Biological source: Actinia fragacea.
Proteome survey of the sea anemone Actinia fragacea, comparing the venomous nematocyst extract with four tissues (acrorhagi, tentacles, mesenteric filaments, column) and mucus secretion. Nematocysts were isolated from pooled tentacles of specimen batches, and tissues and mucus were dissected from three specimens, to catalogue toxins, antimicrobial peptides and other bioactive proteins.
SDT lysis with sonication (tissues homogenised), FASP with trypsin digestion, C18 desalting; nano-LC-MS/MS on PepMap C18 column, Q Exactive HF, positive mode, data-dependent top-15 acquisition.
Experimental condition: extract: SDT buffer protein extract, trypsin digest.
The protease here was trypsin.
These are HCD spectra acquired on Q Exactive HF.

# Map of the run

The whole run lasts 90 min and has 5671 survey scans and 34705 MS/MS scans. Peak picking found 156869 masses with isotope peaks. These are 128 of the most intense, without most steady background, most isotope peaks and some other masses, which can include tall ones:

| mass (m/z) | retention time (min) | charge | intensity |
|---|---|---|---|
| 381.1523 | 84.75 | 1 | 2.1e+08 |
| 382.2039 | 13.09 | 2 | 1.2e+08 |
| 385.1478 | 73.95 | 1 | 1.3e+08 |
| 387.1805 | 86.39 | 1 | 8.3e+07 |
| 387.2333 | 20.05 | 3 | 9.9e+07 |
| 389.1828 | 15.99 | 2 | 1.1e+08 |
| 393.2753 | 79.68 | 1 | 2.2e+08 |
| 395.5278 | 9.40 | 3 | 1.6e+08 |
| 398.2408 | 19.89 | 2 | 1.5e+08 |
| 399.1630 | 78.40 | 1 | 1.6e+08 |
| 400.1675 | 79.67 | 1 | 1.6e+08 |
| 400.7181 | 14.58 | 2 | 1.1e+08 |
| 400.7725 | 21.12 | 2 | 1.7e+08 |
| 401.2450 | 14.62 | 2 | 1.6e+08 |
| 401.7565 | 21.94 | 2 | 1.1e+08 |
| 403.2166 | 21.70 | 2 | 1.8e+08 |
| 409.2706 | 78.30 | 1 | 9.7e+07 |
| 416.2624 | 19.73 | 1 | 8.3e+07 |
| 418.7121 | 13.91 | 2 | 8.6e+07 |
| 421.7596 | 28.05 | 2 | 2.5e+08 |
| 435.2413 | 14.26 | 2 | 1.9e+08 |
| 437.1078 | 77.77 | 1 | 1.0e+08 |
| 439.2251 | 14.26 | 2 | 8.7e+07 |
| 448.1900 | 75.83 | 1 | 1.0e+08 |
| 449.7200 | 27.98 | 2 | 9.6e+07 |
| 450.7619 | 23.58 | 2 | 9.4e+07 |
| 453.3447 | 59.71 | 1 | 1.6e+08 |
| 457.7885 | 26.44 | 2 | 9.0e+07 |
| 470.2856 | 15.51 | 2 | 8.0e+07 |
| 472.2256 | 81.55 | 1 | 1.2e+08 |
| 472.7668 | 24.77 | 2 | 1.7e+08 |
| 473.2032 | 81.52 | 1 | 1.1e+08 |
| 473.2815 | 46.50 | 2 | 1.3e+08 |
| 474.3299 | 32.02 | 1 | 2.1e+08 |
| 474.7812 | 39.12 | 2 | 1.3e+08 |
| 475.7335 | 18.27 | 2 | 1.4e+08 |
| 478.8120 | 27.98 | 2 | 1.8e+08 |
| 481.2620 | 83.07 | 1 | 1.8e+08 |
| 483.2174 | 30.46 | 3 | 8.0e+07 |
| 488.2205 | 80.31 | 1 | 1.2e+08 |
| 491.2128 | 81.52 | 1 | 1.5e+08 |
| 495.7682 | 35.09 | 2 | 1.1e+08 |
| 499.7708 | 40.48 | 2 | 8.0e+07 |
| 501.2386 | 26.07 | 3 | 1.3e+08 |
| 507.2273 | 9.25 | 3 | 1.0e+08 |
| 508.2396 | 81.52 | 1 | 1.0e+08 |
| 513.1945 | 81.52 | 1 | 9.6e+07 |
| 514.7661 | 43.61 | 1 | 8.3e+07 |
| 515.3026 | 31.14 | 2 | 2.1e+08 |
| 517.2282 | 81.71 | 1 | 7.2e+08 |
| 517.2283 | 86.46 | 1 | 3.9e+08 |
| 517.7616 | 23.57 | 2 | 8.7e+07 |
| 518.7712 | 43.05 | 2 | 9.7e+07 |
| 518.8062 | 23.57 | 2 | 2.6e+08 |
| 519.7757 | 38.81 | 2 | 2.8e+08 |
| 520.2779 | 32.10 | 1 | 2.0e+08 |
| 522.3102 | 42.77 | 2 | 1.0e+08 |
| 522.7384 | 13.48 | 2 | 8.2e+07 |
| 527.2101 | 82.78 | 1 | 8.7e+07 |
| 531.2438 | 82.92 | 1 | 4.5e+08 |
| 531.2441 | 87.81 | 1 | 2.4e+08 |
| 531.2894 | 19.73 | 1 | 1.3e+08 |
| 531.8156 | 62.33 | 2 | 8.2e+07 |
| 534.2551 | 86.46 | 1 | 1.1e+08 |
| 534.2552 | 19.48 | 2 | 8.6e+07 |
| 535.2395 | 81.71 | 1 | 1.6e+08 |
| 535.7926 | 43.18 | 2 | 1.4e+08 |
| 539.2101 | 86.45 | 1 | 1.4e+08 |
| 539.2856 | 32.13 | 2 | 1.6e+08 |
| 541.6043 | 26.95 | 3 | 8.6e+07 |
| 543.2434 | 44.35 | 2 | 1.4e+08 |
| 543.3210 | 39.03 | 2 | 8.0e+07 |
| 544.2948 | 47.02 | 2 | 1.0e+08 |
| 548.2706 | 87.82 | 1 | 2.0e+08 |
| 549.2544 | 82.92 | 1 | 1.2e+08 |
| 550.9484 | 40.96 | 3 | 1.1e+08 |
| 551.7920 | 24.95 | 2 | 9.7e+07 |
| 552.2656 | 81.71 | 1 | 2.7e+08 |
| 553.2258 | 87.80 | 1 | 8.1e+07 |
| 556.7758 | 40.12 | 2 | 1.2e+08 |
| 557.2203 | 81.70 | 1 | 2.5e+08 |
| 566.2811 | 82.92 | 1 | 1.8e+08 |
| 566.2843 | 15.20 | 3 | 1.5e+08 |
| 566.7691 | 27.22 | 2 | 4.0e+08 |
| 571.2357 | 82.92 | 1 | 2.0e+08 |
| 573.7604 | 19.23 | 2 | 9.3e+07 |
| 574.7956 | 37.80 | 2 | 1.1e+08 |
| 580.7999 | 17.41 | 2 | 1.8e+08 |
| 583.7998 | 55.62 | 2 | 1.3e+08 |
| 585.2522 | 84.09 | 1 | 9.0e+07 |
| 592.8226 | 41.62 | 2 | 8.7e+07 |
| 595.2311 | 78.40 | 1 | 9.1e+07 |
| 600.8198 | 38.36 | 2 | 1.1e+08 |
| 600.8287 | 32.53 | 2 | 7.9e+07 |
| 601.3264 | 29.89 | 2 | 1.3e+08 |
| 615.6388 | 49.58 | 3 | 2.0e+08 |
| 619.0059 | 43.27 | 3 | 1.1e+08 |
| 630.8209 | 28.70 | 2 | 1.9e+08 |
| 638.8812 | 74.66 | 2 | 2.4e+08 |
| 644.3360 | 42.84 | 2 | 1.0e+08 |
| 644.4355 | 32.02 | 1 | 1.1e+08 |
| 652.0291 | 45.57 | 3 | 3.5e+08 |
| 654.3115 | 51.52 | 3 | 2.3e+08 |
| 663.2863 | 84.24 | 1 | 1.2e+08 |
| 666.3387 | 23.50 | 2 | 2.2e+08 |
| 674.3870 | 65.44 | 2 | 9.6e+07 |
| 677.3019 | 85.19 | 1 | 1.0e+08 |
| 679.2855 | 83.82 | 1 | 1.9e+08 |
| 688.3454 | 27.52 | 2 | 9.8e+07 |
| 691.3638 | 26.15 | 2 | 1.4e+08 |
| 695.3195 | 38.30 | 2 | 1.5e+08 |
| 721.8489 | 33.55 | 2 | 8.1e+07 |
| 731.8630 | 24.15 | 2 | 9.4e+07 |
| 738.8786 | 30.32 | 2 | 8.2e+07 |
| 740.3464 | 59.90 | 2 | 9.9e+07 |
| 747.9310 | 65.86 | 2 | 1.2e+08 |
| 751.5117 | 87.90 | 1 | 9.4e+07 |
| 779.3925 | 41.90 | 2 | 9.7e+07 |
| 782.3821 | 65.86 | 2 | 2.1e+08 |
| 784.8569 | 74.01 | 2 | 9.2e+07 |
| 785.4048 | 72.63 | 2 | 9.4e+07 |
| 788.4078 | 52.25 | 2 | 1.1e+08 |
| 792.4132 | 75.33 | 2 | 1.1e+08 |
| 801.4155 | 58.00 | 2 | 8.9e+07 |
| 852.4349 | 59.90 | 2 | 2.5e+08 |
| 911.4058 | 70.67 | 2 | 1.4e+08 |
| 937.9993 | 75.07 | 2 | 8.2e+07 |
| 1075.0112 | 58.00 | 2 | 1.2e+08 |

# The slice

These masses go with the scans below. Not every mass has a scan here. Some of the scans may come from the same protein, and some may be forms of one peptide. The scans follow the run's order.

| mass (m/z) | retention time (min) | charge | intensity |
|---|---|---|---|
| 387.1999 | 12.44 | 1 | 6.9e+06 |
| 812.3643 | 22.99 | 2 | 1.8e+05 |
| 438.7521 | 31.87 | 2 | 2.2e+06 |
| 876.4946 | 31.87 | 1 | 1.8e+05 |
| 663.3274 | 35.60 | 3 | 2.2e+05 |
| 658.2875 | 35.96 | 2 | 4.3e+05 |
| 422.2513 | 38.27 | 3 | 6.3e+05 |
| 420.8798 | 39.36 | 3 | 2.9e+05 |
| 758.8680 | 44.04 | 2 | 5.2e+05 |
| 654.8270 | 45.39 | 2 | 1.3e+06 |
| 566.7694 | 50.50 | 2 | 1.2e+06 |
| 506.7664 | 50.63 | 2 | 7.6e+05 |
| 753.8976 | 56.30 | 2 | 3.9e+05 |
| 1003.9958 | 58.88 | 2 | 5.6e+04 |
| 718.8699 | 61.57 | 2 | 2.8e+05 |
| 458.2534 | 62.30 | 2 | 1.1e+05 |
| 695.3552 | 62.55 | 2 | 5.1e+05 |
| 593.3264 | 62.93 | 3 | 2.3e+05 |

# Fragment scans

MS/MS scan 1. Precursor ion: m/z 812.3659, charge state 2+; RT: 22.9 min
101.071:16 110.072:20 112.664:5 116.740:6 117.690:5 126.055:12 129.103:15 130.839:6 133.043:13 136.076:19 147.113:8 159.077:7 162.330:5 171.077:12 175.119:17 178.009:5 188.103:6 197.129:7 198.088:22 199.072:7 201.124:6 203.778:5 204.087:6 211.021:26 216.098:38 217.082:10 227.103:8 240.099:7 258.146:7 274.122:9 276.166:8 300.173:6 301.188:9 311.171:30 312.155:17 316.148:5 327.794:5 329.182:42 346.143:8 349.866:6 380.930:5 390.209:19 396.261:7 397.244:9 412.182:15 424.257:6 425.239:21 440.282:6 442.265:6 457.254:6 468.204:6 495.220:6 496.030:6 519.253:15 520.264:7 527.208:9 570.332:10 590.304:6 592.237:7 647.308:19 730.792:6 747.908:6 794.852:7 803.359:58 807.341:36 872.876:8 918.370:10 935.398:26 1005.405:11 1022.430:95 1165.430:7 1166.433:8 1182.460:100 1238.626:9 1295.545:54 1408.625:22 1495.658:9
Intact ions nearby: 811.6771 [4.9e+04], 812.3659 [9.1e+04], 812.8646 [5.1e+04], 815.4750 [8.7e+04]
First choice: QSLLC[Carbamidomethyl]SQC[Carbamidomethyl]QENTR, probability 99%
Protein: RING finger protein unkempt homolog (LOC116302430, A0A6P8IL98, Actinia tenebrosa)
Fragment ions: 1182.460 y9, 1022.430 y8, 803.359 precursor-H2O 2+, 1295.545 y10, 329.182 b3, 216.098 b2, 807.341 y6, 311.171 b3-H2O, 935.398 y7, 198.088 b2-H2O, 1408.625 y11, 425.239 b4-NH3, 647.308 y5, 390.209 y3, 175.119 y1, 312.155 b3-NH3, 101.071 a1, 519.253 y4, 133.043 immonium C(cam), 1005.405 y8-NH3, 918.370 y7-NH3, 274.122 int. LC[Carbamidomethyl], 1495.658 y12, 301.188 a3, 276.166 y2, 1166.433 y9-NH3 isotope, 1165.430 y9-NH3, 199.072 b2-NH3, 188.103 a2, 468.204 y7 2+, 424.257 b4-H2O, 442.265 b4, 201.124 int. SL

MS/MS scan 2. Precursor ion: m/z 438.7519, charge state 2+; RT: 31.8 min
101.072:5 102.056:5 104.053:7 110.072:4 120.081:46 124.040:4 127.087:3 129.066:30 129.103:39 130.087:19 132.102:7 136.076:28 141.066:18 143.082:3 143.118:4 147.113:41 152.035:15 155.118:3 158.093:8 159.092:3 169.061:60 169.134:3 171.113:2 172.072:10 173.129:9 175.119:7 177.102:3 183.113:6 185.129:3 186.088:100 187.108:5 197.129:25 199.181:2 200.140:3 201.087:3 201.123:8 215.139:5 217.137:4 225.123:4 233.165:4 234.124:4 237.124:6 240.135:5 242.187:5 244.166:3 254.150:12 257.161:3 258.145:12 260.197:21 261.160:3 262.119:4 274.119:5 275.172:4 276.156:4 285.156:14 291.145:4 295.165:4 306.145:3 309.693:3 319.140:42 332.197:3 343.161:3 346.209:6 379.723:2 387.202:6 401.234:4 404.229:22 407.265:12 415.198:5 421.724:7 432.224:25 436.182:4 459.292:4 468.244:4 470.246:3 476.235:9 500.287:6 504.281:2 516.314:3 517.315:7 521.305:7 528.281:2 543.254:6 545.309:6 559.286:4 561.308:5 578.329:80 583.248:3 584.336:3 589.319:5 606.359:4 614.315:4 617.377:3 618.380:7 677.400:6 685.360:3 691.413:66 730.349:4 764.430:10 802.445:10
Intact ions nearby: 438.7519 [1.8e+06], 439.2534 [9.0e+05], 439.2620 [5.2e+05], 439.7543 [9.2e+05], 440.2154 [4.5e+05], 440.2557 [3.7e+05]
First choice: GQIGNFIK, probability 99%
Protein: Uncharacterized protein LOC116300823 (LOC116300823, A0A6P8IFX5, Actinia tenebrosa)
Fragment ions: 186.088 b2, 578.329 y5, 691.413 y6, 169.061 b2-NH3, 120.081 immonium F, 319.140 int. GNF, 147.113 y1, 129.103 y1-H2O, 432.224 int. IGNF, 260.197 y2, 130.087 y1-NH3, 285.156 int. IGN, 407.265 y3, 802.445 y7-NH3, 172.072 int. GN, 158.093 a2, 521.305 y4, 346.209 y6 2+, 101.072 immonium Q, 242.187 y2-H2O, 561.308 y5-NH3, 234.124 int. NF-CO, 143.118 int. IG-CO, 262.119 int. NF, 261.160 y4 2+, 504.281 y4-NH3, 171.113 int. IG

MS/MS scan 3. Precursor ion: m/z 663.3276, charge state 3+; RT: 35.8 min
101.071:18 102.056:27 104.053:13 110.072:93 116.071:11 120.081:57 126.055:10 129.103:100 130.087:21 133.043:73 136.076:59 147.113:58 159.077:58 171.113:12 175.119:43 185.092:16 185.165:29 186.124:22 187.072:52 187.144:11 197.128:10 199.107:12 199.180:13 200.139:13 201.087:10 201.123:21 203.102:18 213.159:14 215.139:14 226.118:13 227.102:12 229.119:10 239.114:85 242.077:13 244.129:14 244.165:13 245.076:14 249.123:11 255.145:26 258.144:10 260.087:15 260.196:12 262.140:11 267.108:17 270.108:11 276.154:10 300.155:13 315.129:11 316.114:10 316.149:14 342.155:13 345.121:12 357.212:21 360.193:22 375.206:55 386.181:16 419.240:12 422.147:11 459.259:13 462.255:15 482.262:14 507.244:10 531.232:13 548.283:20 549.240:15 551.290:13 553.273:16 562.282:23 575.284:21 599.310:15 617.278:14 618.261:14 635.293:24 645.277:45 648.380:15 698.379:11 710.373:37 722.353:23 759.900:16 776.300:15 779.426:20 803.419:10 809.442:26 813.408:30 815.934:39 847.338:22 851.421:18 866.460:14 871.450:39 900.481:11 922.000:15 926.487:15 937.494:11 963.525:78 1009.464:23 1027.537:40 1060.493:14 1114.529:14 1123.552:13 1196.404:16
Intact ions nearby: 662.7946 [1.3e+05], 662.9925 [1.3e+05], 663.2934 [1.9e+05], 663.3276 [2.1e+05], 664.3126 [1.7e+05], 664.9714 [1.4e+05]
First choice: GKDSASDDAITLDVHSIDK as its M+1 isotope, probability 99%
Protein: Alanine--tRNA ligase (LOC116300691, A0A6P8IFK1, Actinia tenebrosa)
Fragment ions: 129.103 y1-H2O, 110.072 immonium H, 147.113 y1, 1027.537 y9, 813.408 y7, 186.124 b2, 847.338 b9, 130.087 y1-NH3, 357.212 y3-H2O, 599.310 y5, 462.255 y4, 776.300 b8, 926.487 y8, 244.129 y2-H2O, 531.232 b11 2+, 300.155 y5 2+, 262.140 y2, 698.379 y6

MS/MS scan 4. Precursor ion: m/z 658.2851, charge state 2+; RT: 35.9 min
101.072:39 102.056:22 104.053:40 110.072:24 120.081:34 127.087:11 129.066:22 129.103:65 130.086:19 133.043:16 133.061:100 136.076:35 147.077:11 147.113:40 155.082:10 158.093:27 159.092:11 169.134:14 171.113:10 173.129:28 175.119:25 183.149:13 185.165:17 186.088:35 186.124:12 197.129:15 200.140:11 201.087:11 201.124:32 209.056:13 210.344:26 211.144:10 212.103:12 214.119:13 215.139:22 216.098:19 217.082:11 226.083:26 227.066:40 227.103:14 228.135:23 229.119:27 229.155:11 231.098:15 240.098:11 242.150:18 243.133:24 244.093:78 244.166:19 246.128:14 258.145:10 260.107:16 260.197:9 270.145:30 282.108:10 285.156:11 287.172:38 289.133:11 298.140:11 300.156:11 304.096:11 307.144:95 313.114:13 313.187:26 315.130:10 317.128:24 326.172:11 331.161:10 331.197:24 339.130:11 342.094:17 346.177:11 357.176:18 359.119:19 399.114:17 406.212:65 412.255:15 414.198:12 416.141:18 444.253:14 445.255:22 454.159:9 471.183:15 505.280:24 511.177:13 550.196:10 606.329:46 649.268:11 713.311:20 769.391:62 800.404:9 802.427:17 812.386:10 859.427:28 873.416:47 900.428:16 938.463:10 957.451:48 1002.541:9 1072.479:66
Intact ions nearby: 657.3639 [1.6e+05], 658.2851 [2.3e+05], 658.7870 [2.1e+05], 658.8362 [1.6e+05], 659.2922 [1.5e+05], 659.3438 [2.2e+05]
First choice: DQDGMYTVVC[Carbamidomethyl]K, probability 99%
Protein: Lipoxygenase homology domain-containing protein 1-like (LOC116308302, A0A6P8J4E4, Actinia tenebrosa)
Fragment ions: 307.144 y2, 244.093 b2, 1072.479 y9, 129.103 y1-H2O, 406.212 y3, 769.391 y6, 957.451 y8, 606.329 y5, 147.113 y1, 227.066 b2-NH3, 104.053 immonium M, 101.072 immonium Q, 136.076 immonium Y, 226.083 b2-H2O, 505.280 y4, 359.119 b3, 216.098 a2, 130.086 y1-NH3, 416.141 b4, 399.114 b4-NH3, 342.094 b3-NH3, 900.428 y7, 133.043 immonium C(cam), 304.096 int. DGM, 289.133 y2-H2O

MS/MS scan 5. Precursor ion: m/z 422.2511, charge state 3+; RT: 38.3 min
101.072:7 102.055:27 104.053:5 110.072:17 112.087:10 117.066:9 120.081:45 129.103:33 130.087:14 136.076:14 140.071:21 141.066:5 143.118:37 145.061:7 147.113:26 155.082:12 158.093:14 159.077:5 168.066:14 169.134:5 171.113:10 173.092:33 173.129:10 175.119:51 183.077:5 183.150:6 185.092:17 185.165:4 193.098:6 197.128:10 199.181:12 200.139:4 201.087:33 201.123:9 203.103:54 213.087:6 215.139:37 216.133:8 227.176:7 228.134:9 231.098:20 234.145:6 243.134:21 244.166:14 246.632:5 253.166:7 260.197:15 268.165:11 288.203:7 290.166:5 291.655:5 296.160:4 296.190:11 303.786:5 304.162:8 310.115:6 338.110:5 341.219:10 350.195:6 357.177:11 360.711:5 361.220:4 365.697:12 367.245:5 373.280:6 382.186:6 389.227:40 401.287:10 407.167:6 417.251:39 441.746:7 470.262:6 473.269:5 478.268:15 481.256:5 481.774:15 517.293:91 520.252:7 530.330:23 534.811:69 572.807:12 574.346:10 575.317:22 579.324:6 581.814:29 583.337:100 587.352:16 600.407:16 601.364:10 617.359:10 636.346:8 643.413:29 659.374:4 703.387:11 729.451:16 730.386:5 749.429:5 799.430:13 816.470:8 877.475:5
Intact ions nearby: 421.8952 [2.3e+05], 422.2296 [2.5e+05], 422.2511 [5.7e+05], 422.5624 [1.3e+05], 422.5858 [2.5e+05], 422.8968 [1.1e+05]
First choice: VPLRPDGLLER, probability 99%
Protein: Lipoxygenase homology domain-containing protein 1-like (LOC116308302, A0A6P8J4E4, Actinia tenebrosa)
Fragment ions: 583.337 y10 2+, 534.811 y9 2+, 175.119 y1, 389.227 y10 3+, 102.055 immonium E, 530.330 y4, 587.352 y5, 478.268 y8 2+, 158.093 y1-NH3, 799.430 y7, 197.128 b2, 112.087 immonium R-NH3, 304.162 y2, 636.346 int. PLRPDG, 579.324 int. PLRPD, 367.245 int. PLR, 169.134 a2

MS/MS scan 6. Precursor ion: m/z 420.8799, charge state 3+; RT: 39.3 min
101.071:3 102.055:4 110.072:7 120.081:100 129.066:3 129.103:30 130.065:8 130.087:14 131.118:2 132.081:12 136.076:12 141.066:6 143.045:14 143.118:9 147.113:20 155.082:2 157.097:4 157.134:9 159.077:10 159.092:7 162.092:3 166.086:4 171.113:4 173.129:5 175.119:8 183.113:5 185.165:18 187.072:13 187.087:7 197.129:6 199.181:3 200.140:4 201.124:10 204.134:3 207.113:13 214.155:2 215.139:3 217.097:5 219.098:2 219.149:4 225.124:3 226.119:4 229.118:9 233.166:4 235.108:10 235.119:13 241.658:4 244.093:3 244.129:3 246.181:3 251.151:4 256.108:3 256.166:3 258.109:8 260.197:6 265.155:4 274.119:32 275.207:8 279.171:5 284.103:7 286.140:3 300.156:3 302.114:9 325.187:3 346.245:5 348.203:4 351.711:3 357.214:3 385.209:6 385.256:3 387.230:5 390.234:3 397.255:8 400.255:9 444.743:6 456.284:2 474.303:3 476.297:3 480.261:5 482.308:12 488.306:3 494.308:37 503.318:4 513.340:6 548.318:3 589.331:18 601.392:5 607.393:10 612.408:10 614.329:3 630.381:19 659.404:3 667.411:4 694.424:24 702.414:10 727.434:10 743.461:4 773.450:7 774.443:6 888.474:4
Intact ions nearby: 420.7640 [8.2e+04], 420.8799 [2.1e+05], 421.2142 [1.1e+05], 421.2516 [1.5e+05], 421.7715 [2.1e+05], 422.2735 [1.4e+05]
First choice: DWADALDQAKK, probability 99%
Protein: Uncharacterized protein LOC116300823 (LOC116300823, A0A6P8IFX5, Actinia tenebrosa)
Fragment ions: 274.119 a2, 129.103 y1-H2O, 147.113 y1, 589.331 y5, 130.087 y1-NH3, 702.414 y6, 302.114 b2, 275.207 y2, 773.450 y7, 159.092 immonium W, 284.103 b2-H2O, 444.743 y8 2+, 480.261 y9 2+, 387.230 y7 2+, 346.245 y3, 888.474 y8, 474.303 y4, 101.071 immonium Q, 351.711 y6 2+

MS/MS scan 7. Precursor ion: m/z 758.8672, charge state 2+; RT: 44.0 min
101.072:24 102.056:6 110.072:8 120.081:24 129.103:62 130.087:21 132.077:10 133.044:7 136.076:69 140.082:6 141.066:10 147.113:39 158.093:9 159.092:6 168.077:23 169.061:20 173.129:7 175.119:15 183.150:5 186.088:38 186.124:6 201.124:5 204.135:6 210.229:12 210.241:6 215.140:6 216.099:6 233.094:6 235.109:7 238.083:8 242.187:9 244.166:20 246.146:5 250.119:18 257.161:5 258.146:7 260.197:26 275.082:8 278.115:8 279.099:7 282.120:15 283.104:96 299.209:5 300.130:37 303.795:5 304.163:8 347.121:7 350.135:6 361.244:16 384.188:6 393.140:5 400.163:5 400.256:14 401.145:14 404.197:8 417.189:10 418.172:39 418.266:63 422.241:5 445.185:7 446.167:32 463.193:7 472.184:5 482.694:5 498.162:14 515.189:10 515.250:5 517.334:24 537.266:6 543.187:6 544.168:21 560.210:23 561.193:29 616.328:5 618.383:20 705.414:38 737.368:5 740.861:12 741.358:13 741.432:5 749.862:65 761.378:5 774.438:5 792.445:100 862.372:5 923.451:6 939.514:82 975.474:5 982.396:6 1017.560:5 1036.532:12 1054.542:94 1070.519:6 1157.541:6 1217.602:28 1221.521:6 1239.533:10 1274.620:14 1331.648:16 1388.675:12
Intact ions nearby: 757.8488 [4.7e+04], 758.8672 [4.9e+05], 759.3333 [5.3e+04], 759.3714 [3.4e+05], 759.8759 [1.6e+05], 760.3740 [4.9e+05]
First choice: QGNYDFSSTVGTIK, probability 99%
Protein: Alanine--tRNA ligase (LOC116300691, A0A6P8IFK1, Actinia tenebrosa)
Fragment ions: 792.445 y8, 283.104 b3-NH3, 1054.542 y10, 939.514 y9, 136.076 immonium Y, 749.862 precursor-H2O 2+, 418.266 y4, 129.103 y1-H2O, 147.113 y1, 705.414 y7, 186.088 b2, 300.130 b3, 446.167 b4-NH3, 561.193 b5-NH3, 1217.602 y11, 260.197 y2, 120.081 immonium F, 517.334 y5, 101.072 a1, 560.210 b5-H2O, 168.077 b2-H2O, 130.087 y1-NH3, 169.061 b2-NH3, 618.383 y6, 250.119 int. NY-CO, 1331.648 y12, 361.244 y3, 282.120 b3-H2O, 400.256 y4-H2O, 1036.532 y10-H2O, 1388.675 y13, 1239.533 b12-H2O, 158.093 a2, 278.115 int. NY, 258.146 int. TVG, 279.099 int. YD, 173.129 int. TV-CO, 235.109 int. FS, 463.193 b4, 445.185 b4-H2O, 350.135 int. DFS, 982.396 b9-H2O, 215.140 int. TI, 774.438 y8-H2O, 201.124 int. TV, 393.140 int. NYD
Probably mixed in: LKGLENLC[Carbamidomethyl]ALC[Carbamidomethyl]PK [z=2] - 242.187 b2, 244.166 y2, 299.209 b3, 404.197 y3, 975.474 y8, 1274.620 y11

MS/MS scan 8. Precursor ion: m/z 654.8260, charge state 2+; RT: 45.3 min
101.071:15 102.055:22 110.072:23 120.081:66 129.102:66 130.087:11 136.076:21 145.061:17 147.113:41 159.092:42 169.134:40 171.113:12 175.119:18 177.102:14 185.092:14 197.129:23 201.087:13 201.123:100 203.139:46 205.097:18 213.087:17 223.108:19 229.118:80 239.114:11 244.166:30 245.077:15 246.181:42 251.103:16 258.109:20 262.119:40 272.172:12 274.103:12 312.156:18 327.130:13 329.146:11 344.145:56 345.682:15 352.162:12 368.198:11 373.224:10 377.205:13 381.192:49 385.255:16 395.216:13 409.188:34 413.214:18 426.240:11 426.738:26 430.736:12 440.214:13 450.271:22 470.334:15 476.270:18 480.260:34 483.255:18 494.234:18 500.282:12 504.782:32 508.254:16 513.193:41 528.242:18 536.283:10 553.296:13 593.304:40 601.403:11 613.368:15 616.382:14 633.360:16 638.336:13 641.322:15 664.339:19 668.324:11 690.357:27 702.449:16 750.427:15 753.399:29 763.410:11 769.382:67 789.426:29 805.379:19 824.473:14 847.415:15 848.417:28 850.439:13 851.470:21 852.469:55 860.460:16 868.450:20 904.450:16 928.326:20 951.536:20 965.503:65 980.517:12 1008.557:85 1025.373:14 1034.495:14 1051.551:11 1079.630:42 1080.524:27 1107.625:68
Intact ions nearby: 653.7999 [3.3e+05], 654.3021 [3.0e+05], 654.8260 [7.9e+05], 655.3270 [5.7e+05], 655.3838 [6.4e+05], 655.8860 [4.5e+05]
First choice: no reliable match

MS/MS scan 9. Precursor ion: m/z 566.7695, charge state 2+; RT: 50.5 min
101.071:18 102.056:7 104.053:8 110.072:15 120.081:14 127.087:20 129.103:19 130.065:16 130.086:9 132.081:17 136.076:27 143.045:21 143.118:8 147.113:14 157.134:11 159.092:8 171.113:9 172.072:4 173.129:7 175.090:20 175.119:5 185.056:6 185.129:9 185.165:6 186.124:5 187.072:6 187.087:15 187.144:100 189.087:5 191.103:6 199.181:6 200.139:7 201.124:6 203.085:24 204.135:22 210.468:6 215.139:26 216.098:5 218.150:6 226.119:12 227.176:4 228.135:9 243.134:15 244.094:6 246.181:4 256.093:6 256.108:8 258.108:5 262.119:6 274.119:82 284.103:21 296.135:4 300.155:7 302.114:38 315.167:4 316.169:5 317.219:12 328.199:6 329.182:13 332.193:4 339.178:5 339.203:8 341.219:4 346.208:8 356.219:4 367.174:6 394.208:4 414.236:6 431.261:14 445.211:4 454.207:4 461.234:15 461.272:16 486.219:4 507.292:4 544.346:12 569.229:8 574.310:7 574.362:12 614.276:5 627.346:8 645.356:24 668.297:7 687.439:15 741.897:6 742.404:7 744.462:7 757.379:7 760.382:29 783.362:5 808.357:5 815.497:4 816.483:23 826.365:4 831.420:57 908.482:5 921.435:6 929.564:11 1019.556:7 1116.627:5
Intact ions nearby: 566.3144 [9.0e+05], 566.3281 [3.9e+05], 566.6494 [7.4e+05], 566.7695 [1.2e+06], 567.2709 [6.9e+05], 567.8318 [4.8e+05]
Compared with scan 6, the neutral mass is about 128.09 Da lighter. Shared peaks include scan 6's b2 and y1. Shifted by that mass: that scan's y3 to 218.150 (y2 here), y4 to 346.208 (y3 here), y5 to 461.234 (y4 here), y7 to 645.356 (y6 here), y8 to 760.382 (y7 here).
First choice: DWADALDQAK, probability 99%
Protein: Uncharacterized protein LOC116300823 (LOC116300823, A0A6P8IFX5, Actinia tenebrosa)
Fragment ions: 274.119 a2, 831.420 y8, 302.114 b2, 760.382 y7, 645.356 y6, 284.103 b2-H2O, 129.103 y1-H2O, 101.071 immonium Q, 461.234 y4, 147.113 y1, 329.182 y3-NH3, 130.086 y1-NH3, 346.208 y3, 627.346 y6-H2O, 159.092 immonium W, 200.139 y2-H2O, 300.155 int. DAL, 201.124 y2-NH3, 218.150 y2, 328.199 y3-H2O, 258.108 int. ADA

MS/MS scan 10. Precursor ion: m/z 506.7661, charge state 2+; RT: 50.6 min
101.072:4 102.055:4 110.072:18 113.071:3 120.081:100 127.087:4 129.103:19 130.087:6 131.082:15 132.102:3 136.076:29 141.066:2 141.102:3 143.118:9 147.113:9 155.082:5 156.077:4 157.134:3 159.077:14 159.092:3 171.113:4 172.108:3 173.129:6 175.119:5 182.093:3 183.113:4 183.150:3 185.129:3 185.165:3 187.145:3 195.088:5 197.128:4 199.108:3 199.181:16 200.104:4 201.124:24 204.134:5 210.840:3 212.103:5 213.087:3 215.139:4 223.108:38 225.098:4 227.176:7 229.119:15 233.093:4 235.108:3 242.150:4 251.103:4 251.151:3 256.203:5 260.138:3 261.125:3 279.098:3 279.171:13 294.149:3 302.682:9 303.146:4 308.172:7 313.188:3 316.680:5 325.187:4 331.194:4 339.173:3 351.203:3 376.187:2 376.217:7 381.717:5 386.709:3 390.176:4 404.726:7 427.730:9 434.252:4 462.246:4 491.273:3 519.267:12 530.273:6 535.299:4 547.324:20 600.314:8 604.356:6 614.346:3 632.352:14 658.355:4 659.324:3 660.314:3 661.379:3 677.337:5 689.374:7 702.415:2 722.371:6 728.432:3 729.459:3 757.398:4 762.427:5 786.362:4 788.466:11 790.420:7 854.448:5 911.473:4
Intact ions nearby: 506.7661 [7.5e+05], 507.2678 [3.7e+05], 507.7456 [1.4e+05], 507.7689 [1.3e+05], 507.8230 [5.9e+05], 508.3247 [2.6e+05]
First choice: TGPNLHGLFG, probability 99%
Protein: Cytochrome c (LOC116303690, A0A6P8IQD5, Actinia tenebrosa)
Fragment ions: 120.081 immonium F, 223.108 y2, 110.072 immonium H, 131.082 a2, 159.077 b2, 632.352 int. PNLHGL, 519.267 int. PNLHG, 427.730 y8 2+, 790.420 b8, 308.172 int. LHG, 530.273 y5, 762.427 a8, 677.337 b7, 854.448 y8, 325.187 int. PNL, 911.473 y9, 462.246 int. PNLH, 757.398 y7, 659.324 b7-H2O, 386.709 b8-H2O 2+, 660.314 b7-NH3, 339.173 b7 2+, 141.066 b2-H2O

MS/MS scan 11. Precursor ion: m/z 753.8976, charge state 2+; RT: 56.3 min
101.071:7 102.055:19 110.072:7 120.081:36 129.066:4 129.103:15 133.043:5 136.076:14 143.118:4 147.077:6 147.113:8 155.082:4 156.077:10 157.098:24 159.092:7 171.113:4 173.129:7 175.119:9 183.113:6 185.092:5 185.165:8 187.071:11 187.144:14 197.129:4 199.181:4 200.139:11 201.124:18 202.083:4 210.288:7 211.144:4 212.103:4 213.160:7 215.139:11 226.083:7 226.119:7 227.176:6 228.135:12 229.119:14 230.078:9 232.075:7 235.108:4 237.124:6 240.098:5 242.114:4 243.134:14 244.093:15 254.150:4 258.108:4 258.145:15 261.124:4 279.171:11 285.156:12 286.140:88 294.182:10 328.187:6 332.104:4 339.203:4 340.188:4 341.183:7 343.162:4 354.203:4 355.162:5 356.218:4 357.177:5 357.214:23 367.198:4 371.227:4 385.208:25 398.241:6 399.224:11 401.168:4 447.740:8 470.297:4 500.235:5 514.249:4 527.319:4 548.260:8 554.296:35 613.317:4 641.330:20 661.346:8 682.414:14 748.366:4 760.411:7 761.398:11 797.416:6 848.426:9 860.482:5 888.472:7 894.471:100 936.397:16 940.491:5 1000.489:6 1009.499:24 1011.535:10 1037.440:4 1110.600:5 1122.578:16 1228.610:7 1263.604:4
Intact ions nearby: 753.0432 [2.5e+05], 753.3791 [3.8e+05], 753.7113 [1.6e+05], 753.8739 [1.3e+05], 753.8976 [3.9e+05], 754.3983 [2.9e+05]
First choice: VGEVIDPGVSPYFK, probability 99%
Protein: Lipoxygenase homology domain-containing protein 1-like (LOC116308302, A0A6P8J4E4, Actinia tenebrosa)
Fragment ions: 894.471 y8, 286.140 b3, 120.081 immonium F, 554.296 y4, 385.208 b4, 1009.499 y9, 157.098 b2, 357.214 a4, 641.330 y5, 102.055 immonium E, 201.124 int. EV-CO, 1122.578 y10, 129.103 a2, 258.145 a3, 229.119 int. EV, 136.076 immonium Y, 187.071 int. GE, 399.224 int. GEVI, 294.182 y2, 185.165 int. VI-CO, 147.113 y1, 447.740 y8 2+, 341.183 int. PGVS, 213.160 int. VI, 328.187 int. VID, 797.416 y7, 185.092 int. SP, 261.124 int. PY, 367.198 b4-H2O, 254.150 int. PGV, 613.317 b6, 155.082 int. PG
Probably mixed in: ATLSGC[Carbamidomethyl]PSPQEQLQVLNC[Carbamidomethyl]VR [z=3] - 175.119 y1, 548.260 y4, 661.346 y5, 760.411 y6, 888.472 y7

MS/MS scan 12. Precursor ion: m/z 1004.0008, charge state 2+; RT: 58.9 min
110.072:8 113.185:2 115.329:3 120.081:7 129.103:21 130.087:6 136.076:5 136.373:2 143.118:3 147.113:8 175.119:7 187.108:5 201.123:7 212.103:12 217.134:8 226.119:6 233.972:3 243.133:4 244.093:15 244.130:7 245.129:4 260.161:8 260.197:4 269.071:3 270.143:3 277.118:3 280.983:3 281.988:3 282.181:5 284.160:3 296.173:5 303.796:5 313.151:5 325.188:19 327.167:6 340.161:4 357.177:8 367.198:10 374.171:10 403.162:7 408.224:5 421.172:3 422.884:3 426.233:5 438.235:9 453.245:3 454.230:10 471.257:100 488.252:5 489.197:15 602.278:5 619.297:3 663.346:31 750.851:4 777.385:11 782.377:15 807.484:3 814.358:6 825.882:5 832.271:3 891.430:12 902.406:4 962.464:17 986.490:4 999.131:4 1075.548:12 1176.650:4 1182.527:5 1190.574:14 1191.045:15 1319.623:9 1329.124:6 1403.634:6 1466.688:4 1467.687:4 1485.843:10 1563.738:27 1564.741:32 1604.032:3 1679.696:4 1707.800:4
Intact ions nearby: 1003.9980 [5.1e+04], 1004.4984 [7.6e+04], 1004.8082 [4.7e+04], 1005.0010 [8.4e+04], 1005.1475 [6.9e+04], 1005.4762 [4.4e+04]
First choice: ISVGSPFEDLANNPQAGYK, probability 99%
Protein: Alanine--tRNA ligase (LOC116300691, A0A6P8IFK1, Actinia tenebrosa)
Fragment ions: 1564.741 y14 isotope, 663.346 y6, 1563.738 y14, 129.103 y1-H2O, 962.464 y9, 782.377 y14 2+, 489.197 int. PFED, 1190.574 y11, 891.430 y8, 1075.548 y10, 777.385 y7, 367.198 y3, 374.171 int. PFE, 438.235 y4, 1319.623 y12, 147.113 y1, 201.123 b2, 244.130 int. SVG, 120.081 immonium F, 226.119 int. SVG-H2O, 130.087 y1-NH3, 426.233 b5-H2O, 136.076 immonium Y, 825.882 y15 2+, 282.181 b3-H2O, 602.278 int. PFEDL, 340.161 int. NPQ, 1467.687 y13 isotope, 1707.800 y16, 1466.688 y13

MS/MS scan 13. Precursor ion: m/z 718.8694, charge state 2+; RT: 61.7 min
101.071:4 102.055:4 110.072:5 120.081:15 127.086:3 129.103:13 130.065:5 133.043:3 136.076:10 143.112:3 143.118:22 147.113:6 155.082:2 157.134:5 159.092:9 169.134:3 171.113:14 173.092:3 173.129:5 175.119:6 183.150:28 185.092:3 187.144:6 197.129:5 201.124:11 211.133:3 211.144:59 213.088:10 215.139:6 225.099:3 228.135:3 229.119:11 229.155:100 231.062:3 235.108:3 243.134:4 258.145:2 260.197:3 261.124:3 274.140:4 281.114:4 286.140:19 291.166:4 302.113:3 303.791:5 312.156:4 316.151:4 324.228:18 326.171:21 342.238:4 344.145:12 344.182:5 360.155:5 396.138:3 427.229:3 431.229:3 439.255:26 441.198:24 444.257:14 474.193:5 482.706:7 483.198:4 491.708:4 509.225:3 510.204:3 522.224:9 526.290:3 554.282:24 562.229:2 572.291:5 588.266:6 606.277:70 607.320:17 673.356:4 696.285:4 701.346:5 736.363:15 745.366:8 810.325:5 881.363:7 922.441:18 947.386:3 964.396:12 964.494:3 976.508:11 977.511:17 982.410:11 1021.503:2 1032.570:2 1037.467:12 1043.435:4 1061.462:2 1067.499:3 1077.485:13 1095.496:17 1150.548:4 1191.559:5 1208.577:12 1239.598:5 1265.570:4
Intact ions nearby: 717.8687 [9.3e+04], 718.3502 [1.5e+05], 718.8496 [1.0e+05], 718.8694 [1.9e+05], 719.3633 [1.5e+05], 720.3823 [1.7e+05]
First choice: SHGNNWNATILPL, probability 99%
Protein: Uncharacterized protein LOC116300823 (LOC116300823, A0A6P8IFX5, Actinia tenebrosa)
Fragment ions: 229.155 y2, 211.144 y2-H2O, 324.228 y3-H2O, 1095.496 b10, 1077.485 b10-H2O, 1208.577 b11, 964.396 b9-H2O, 982.410 b9, 159.092 immonium W, 881.363 b8, 482.706 b9-H2O 2+, 110.072 immonium H, 810.325 b7, 1191.559 b11-NH3, 696.285 b6, 491.708 b9 2+, 342.238 y3, 483.198 b9-NH3 2+, 1067.499 a10, 510.204 b5, 225.099 b2

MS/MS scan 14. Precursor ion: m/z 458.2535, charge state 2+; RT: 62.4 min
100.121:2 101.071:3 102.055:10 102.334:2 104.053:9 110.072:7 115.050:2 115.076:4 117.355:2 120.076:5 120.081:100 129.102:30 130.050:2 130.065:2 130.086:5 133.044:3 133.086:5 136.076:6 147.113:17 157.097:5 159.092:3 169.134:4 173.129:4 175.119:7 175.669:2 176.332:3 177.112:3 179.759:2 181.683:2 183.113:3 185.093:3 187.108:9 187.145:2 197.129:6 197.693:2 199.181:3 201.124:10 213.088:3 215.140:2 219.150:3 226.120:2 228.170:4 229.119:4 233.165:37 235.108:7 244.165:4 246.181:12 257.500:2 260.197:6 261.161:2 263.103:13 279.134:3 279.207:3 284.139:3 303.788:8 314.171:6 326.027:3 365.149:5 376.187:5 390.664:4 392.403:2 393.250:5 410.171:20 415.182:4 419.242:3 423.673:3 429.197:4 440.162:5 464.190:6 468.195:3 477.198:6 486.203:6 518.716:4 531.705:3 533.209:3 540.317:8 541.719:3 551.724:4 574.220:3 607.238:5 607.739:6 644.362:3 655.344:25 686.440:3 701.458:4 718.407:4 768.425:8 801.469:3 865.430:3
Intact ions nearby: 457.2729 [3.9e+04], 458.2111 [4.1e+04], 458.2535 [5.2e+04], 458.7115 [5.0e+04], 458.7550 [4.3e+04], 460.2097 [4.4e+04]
First choice: FIDFFVK, probability 99%
Protein: Alanine--tRNA ligase (LOC116300691, A0A6P8IFK1, Actinia tenebrosa)
Fragment ions: 120.081 immonium F, 233.165 a2, 129.102 y1-H2O, 655.344 y5, 410.171 int. DFF, 147.113 y1, 246.181 y2, 768.425 y6, 540.317 y4, 130.086 y1-NH3, 376.187 b3, 393.250 y3, 228.170 y2-H2O, 261.161 b2

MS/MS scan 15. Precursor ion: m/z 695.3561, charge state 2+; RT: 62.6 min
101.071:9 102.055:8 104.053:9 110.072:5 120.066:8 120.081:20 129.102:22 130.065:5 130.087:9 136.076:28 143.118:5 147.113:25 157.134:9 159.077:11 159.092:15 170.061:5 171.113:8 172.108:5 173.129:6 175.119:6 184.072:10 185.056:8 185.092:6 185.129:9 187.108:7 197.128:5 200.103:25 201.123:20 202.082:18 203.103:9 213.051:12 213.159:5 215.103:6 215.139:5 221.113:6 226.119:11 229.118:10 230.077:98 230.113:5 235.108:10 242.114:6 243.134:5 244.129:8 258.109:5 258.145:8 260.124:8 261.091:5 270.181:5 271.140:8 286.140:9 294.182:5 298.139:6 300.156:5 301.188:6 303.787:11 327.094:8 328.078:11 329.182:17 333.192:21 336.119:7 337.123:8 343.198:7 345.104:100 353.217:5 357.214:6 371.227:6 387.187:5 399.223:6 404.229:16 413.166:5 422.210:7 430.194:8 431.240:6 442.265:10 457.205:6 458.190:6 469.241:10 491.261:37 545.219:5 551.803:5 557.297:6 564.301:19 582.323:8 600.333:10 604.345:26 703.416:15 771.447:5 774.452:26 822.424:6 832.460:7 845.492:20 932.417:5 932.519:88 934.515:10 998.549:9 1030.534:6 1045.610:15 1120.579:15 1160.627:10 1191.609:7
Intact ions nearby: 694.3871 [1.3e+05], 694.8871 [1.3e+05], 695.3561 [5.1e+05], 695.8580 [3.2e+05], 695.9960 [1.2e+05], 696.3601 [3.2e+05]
First choice: NDDISAAVISAWK, probability 99%
Protein: Alanine--tRNA ligase (LOC116300691, A0A6P8IFK1, Actinia tenebrosa)
Fragment ions: 345.104 b3, 230.077 b2, 932.519 y9, 491.261 y4, 604.345 y5, 774.452 y7, 147.113 y1, 129.102 y1-H2O, 333.192 y2, 201.123 int. IS, 845.492 y8, 202.082 a2, 329.182 int. SAAV, 404.229 y3, 1045.610 y10, 703.416 y6, 159.092 immonium W, 213.051 b2-NH3, 328.078 b3-NH3, 159.077 int. SA, 1160.627 y11, 229.118 int. DI, 130.087 y1-NH3, 327.094 b3-H2O, 430.194 a4, 171.113 int. AV, 343.198 int. ISAA, 173.129 int. IS-CO, 371.227 int. AVIS, 458.190 b4, 230.113 int. SAA, 213.159 int. VI, 143.118 int. AV-CO, 545.219 b5, 387.187 int. DISA

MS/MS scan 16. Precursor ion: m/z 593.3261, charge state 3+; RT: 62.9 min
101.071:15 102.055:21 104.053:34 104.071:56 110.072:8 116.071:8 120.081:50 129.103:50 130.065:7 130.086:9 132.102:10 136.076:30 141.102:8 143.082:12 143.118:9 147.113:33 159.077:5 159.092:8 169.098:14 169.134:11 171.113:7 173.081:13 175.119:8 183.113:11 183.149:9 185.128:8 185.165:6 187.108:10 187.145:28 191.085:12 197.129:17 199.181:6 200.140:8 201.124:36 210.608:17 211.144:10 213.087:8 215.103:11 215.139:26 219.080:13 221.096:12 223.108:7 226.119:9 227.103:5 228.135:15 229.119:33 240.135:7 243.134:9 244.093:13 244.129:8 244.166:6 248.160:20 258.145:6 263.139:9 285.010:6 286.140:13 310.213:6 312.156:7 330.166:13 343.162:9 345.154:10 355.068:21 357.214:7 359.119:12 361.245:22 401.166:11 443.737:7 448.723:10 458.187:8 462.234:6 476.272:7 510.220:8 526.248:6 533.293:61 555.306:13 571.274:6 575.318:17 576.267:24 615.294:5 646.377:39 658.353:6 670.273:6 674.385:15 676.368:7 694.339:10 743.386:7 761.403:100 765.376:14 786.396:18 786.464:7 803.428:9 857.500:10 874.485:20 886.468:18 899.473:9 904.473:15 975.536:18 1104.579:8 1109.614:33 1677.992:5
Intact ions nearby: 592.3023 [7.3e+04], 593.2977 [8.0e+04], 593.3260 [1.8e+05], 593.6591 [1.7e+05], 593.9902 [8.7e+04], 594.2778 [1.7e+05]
First choice: IDKFAVETLDIGDLTK, probability 99%
Protein: Lipoxygenase homology domain-containing protein 1-like (LOC116308302, A0A6P8J4E4, Actinia tenebrosa)
Fragment ions: 761.403 y7, 533.293 y5, 129.103 y1-H2O, 120.081 immonium F, 646.377 y6, 201.124 a2, 147.113 y1, 229.119 b2, 361.245 y3, 102.055 immonium E, 874.485 y8, 248.160 y2, 886.468 b8-H2O, 786.396 b7-NH3, 975.536 y9, 575.318 b5, 904.473 b8, 674.385 b6, 286.140 int. DIG, 330.166 int. VET, 401.166 int. DIGD, 130.086 y1-NH3, 803.428 b7, 116.071 y2-NH3 2+, 244.129 b4-NH3 2+, 1104.579 y10, 476.272 y4, 357.214 b3, 743.386 y7-H2O, 312.156 int. VET-H2O, 443.737 b8-H2O 2+, 258.145 y5-H2O 2+, 462.234 int. DKFA

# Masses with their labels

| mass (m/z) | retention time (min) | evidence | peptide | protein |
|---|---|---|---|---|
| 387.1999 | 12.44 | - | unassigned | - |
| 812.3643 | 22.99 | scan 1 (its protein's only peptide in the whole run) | QSLLC[Carbamidomethyl]SQC[Carbamidomethyl]QENTR | RING finger protein unkempt homolog (A0A6P8IL98) (rests on one peptide) |
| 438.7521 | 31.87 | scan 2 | GQIGNFIK | Uncharacterized protein LOC116300823 (A0A6P8IFX5) |
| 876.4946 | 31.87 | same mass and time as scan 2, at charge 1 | GQIGNFIK | Uncharacterized protein LOC116300823 (A0A6P8IFX5) |
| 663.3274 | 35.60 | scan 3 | GKDSASDDAITLDVHSIDK as its M+1 isotope | Alanine--tRNA ligase (A0A6P8IFK1) |
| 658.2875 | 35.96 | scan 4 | DQDGMYTVVC[Carbamidomethyl]K | Lipoxygenase homology domain-containing protein 1-like (A0A6P8J4E4) |
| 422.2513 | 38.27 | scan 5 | VPLRPDGLLER | Lipoxygenase homology domain-containing protein 1-like (A0A6P8J4E4) |
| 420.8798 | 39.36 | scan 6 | DWADALDQAKK | Uncharacterized protein LOC116300823 (A0A6P8IFX5) |
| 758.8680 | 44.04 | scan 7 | QGNYDFSSTVGTIK | Alanine--tRNA ligase (A0A6P8IFK1) |
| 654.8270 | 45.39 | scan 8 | unassigned | - |
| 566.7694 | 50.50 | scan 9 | DWADALDQAK | Uncharacterized protein LOC116300823 (A0A6P8IFX5) |
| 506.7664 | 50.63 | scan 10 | TGPNLHGLFG | Cytochrome c (A0A6P8IQD5) |
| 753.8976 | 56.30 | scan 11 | VGEVIDPGVSPYFK | Lipoxygenase homology domain-containing protein 1-like (A0A6P8J4E4) |
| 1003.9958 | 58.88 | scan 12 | ISVGSPFEDLANNPQAGYK | Alanine--tRNA ligase (A0A6P8IFK1) |
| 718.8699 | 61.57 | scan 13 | SHGNNWNATILPL | Uncharacterized protein LOC116300823 (A0A6P8IFX5) |
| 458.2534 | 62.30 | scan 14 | FIDFFVK | Alanine--tRNA ligase (A0A6P8IFK1) |
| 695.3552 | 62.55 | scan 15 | NDDISAAVISAWK | Alanine--tRNA ligase (A0A6P8IFK1) |
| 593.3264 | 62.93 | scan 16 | IDKFAVETLDIGDLTK | Lipoxygenase homology domain-containing protein 1-like (A0A6P8J4E4) |

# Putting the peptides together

- Scans 2, 6, 9 and 13: 4 peptides of Uncharacterized protein LOC116300823 (LOC116300823, A0A6P8IFX5, Actinia tenebrosa). These scans cover residues 58-70, 268-275 and 326-336 of its 364 residues.
- Scans 3, 7, 12, 14 and 15: 5 peptides of Alanine--tRNA ligase (LOC116300691, A0A6P8IFK1, Actinia tenebrosa). These scans cover residues 46-52, 484-502, 525-538, 726-744 and 830-842 of its 996 residues.
- Scans 4, 5, 11 and 16: 4 peptides of Lipoxygenase homology domain-containing protein 1-like (LOC116308302, A0A6P8J4E4, Actinia tenebrosa). These scans cover residues 461-471, 993-1008 and 1421-1445 of its 2472 residues.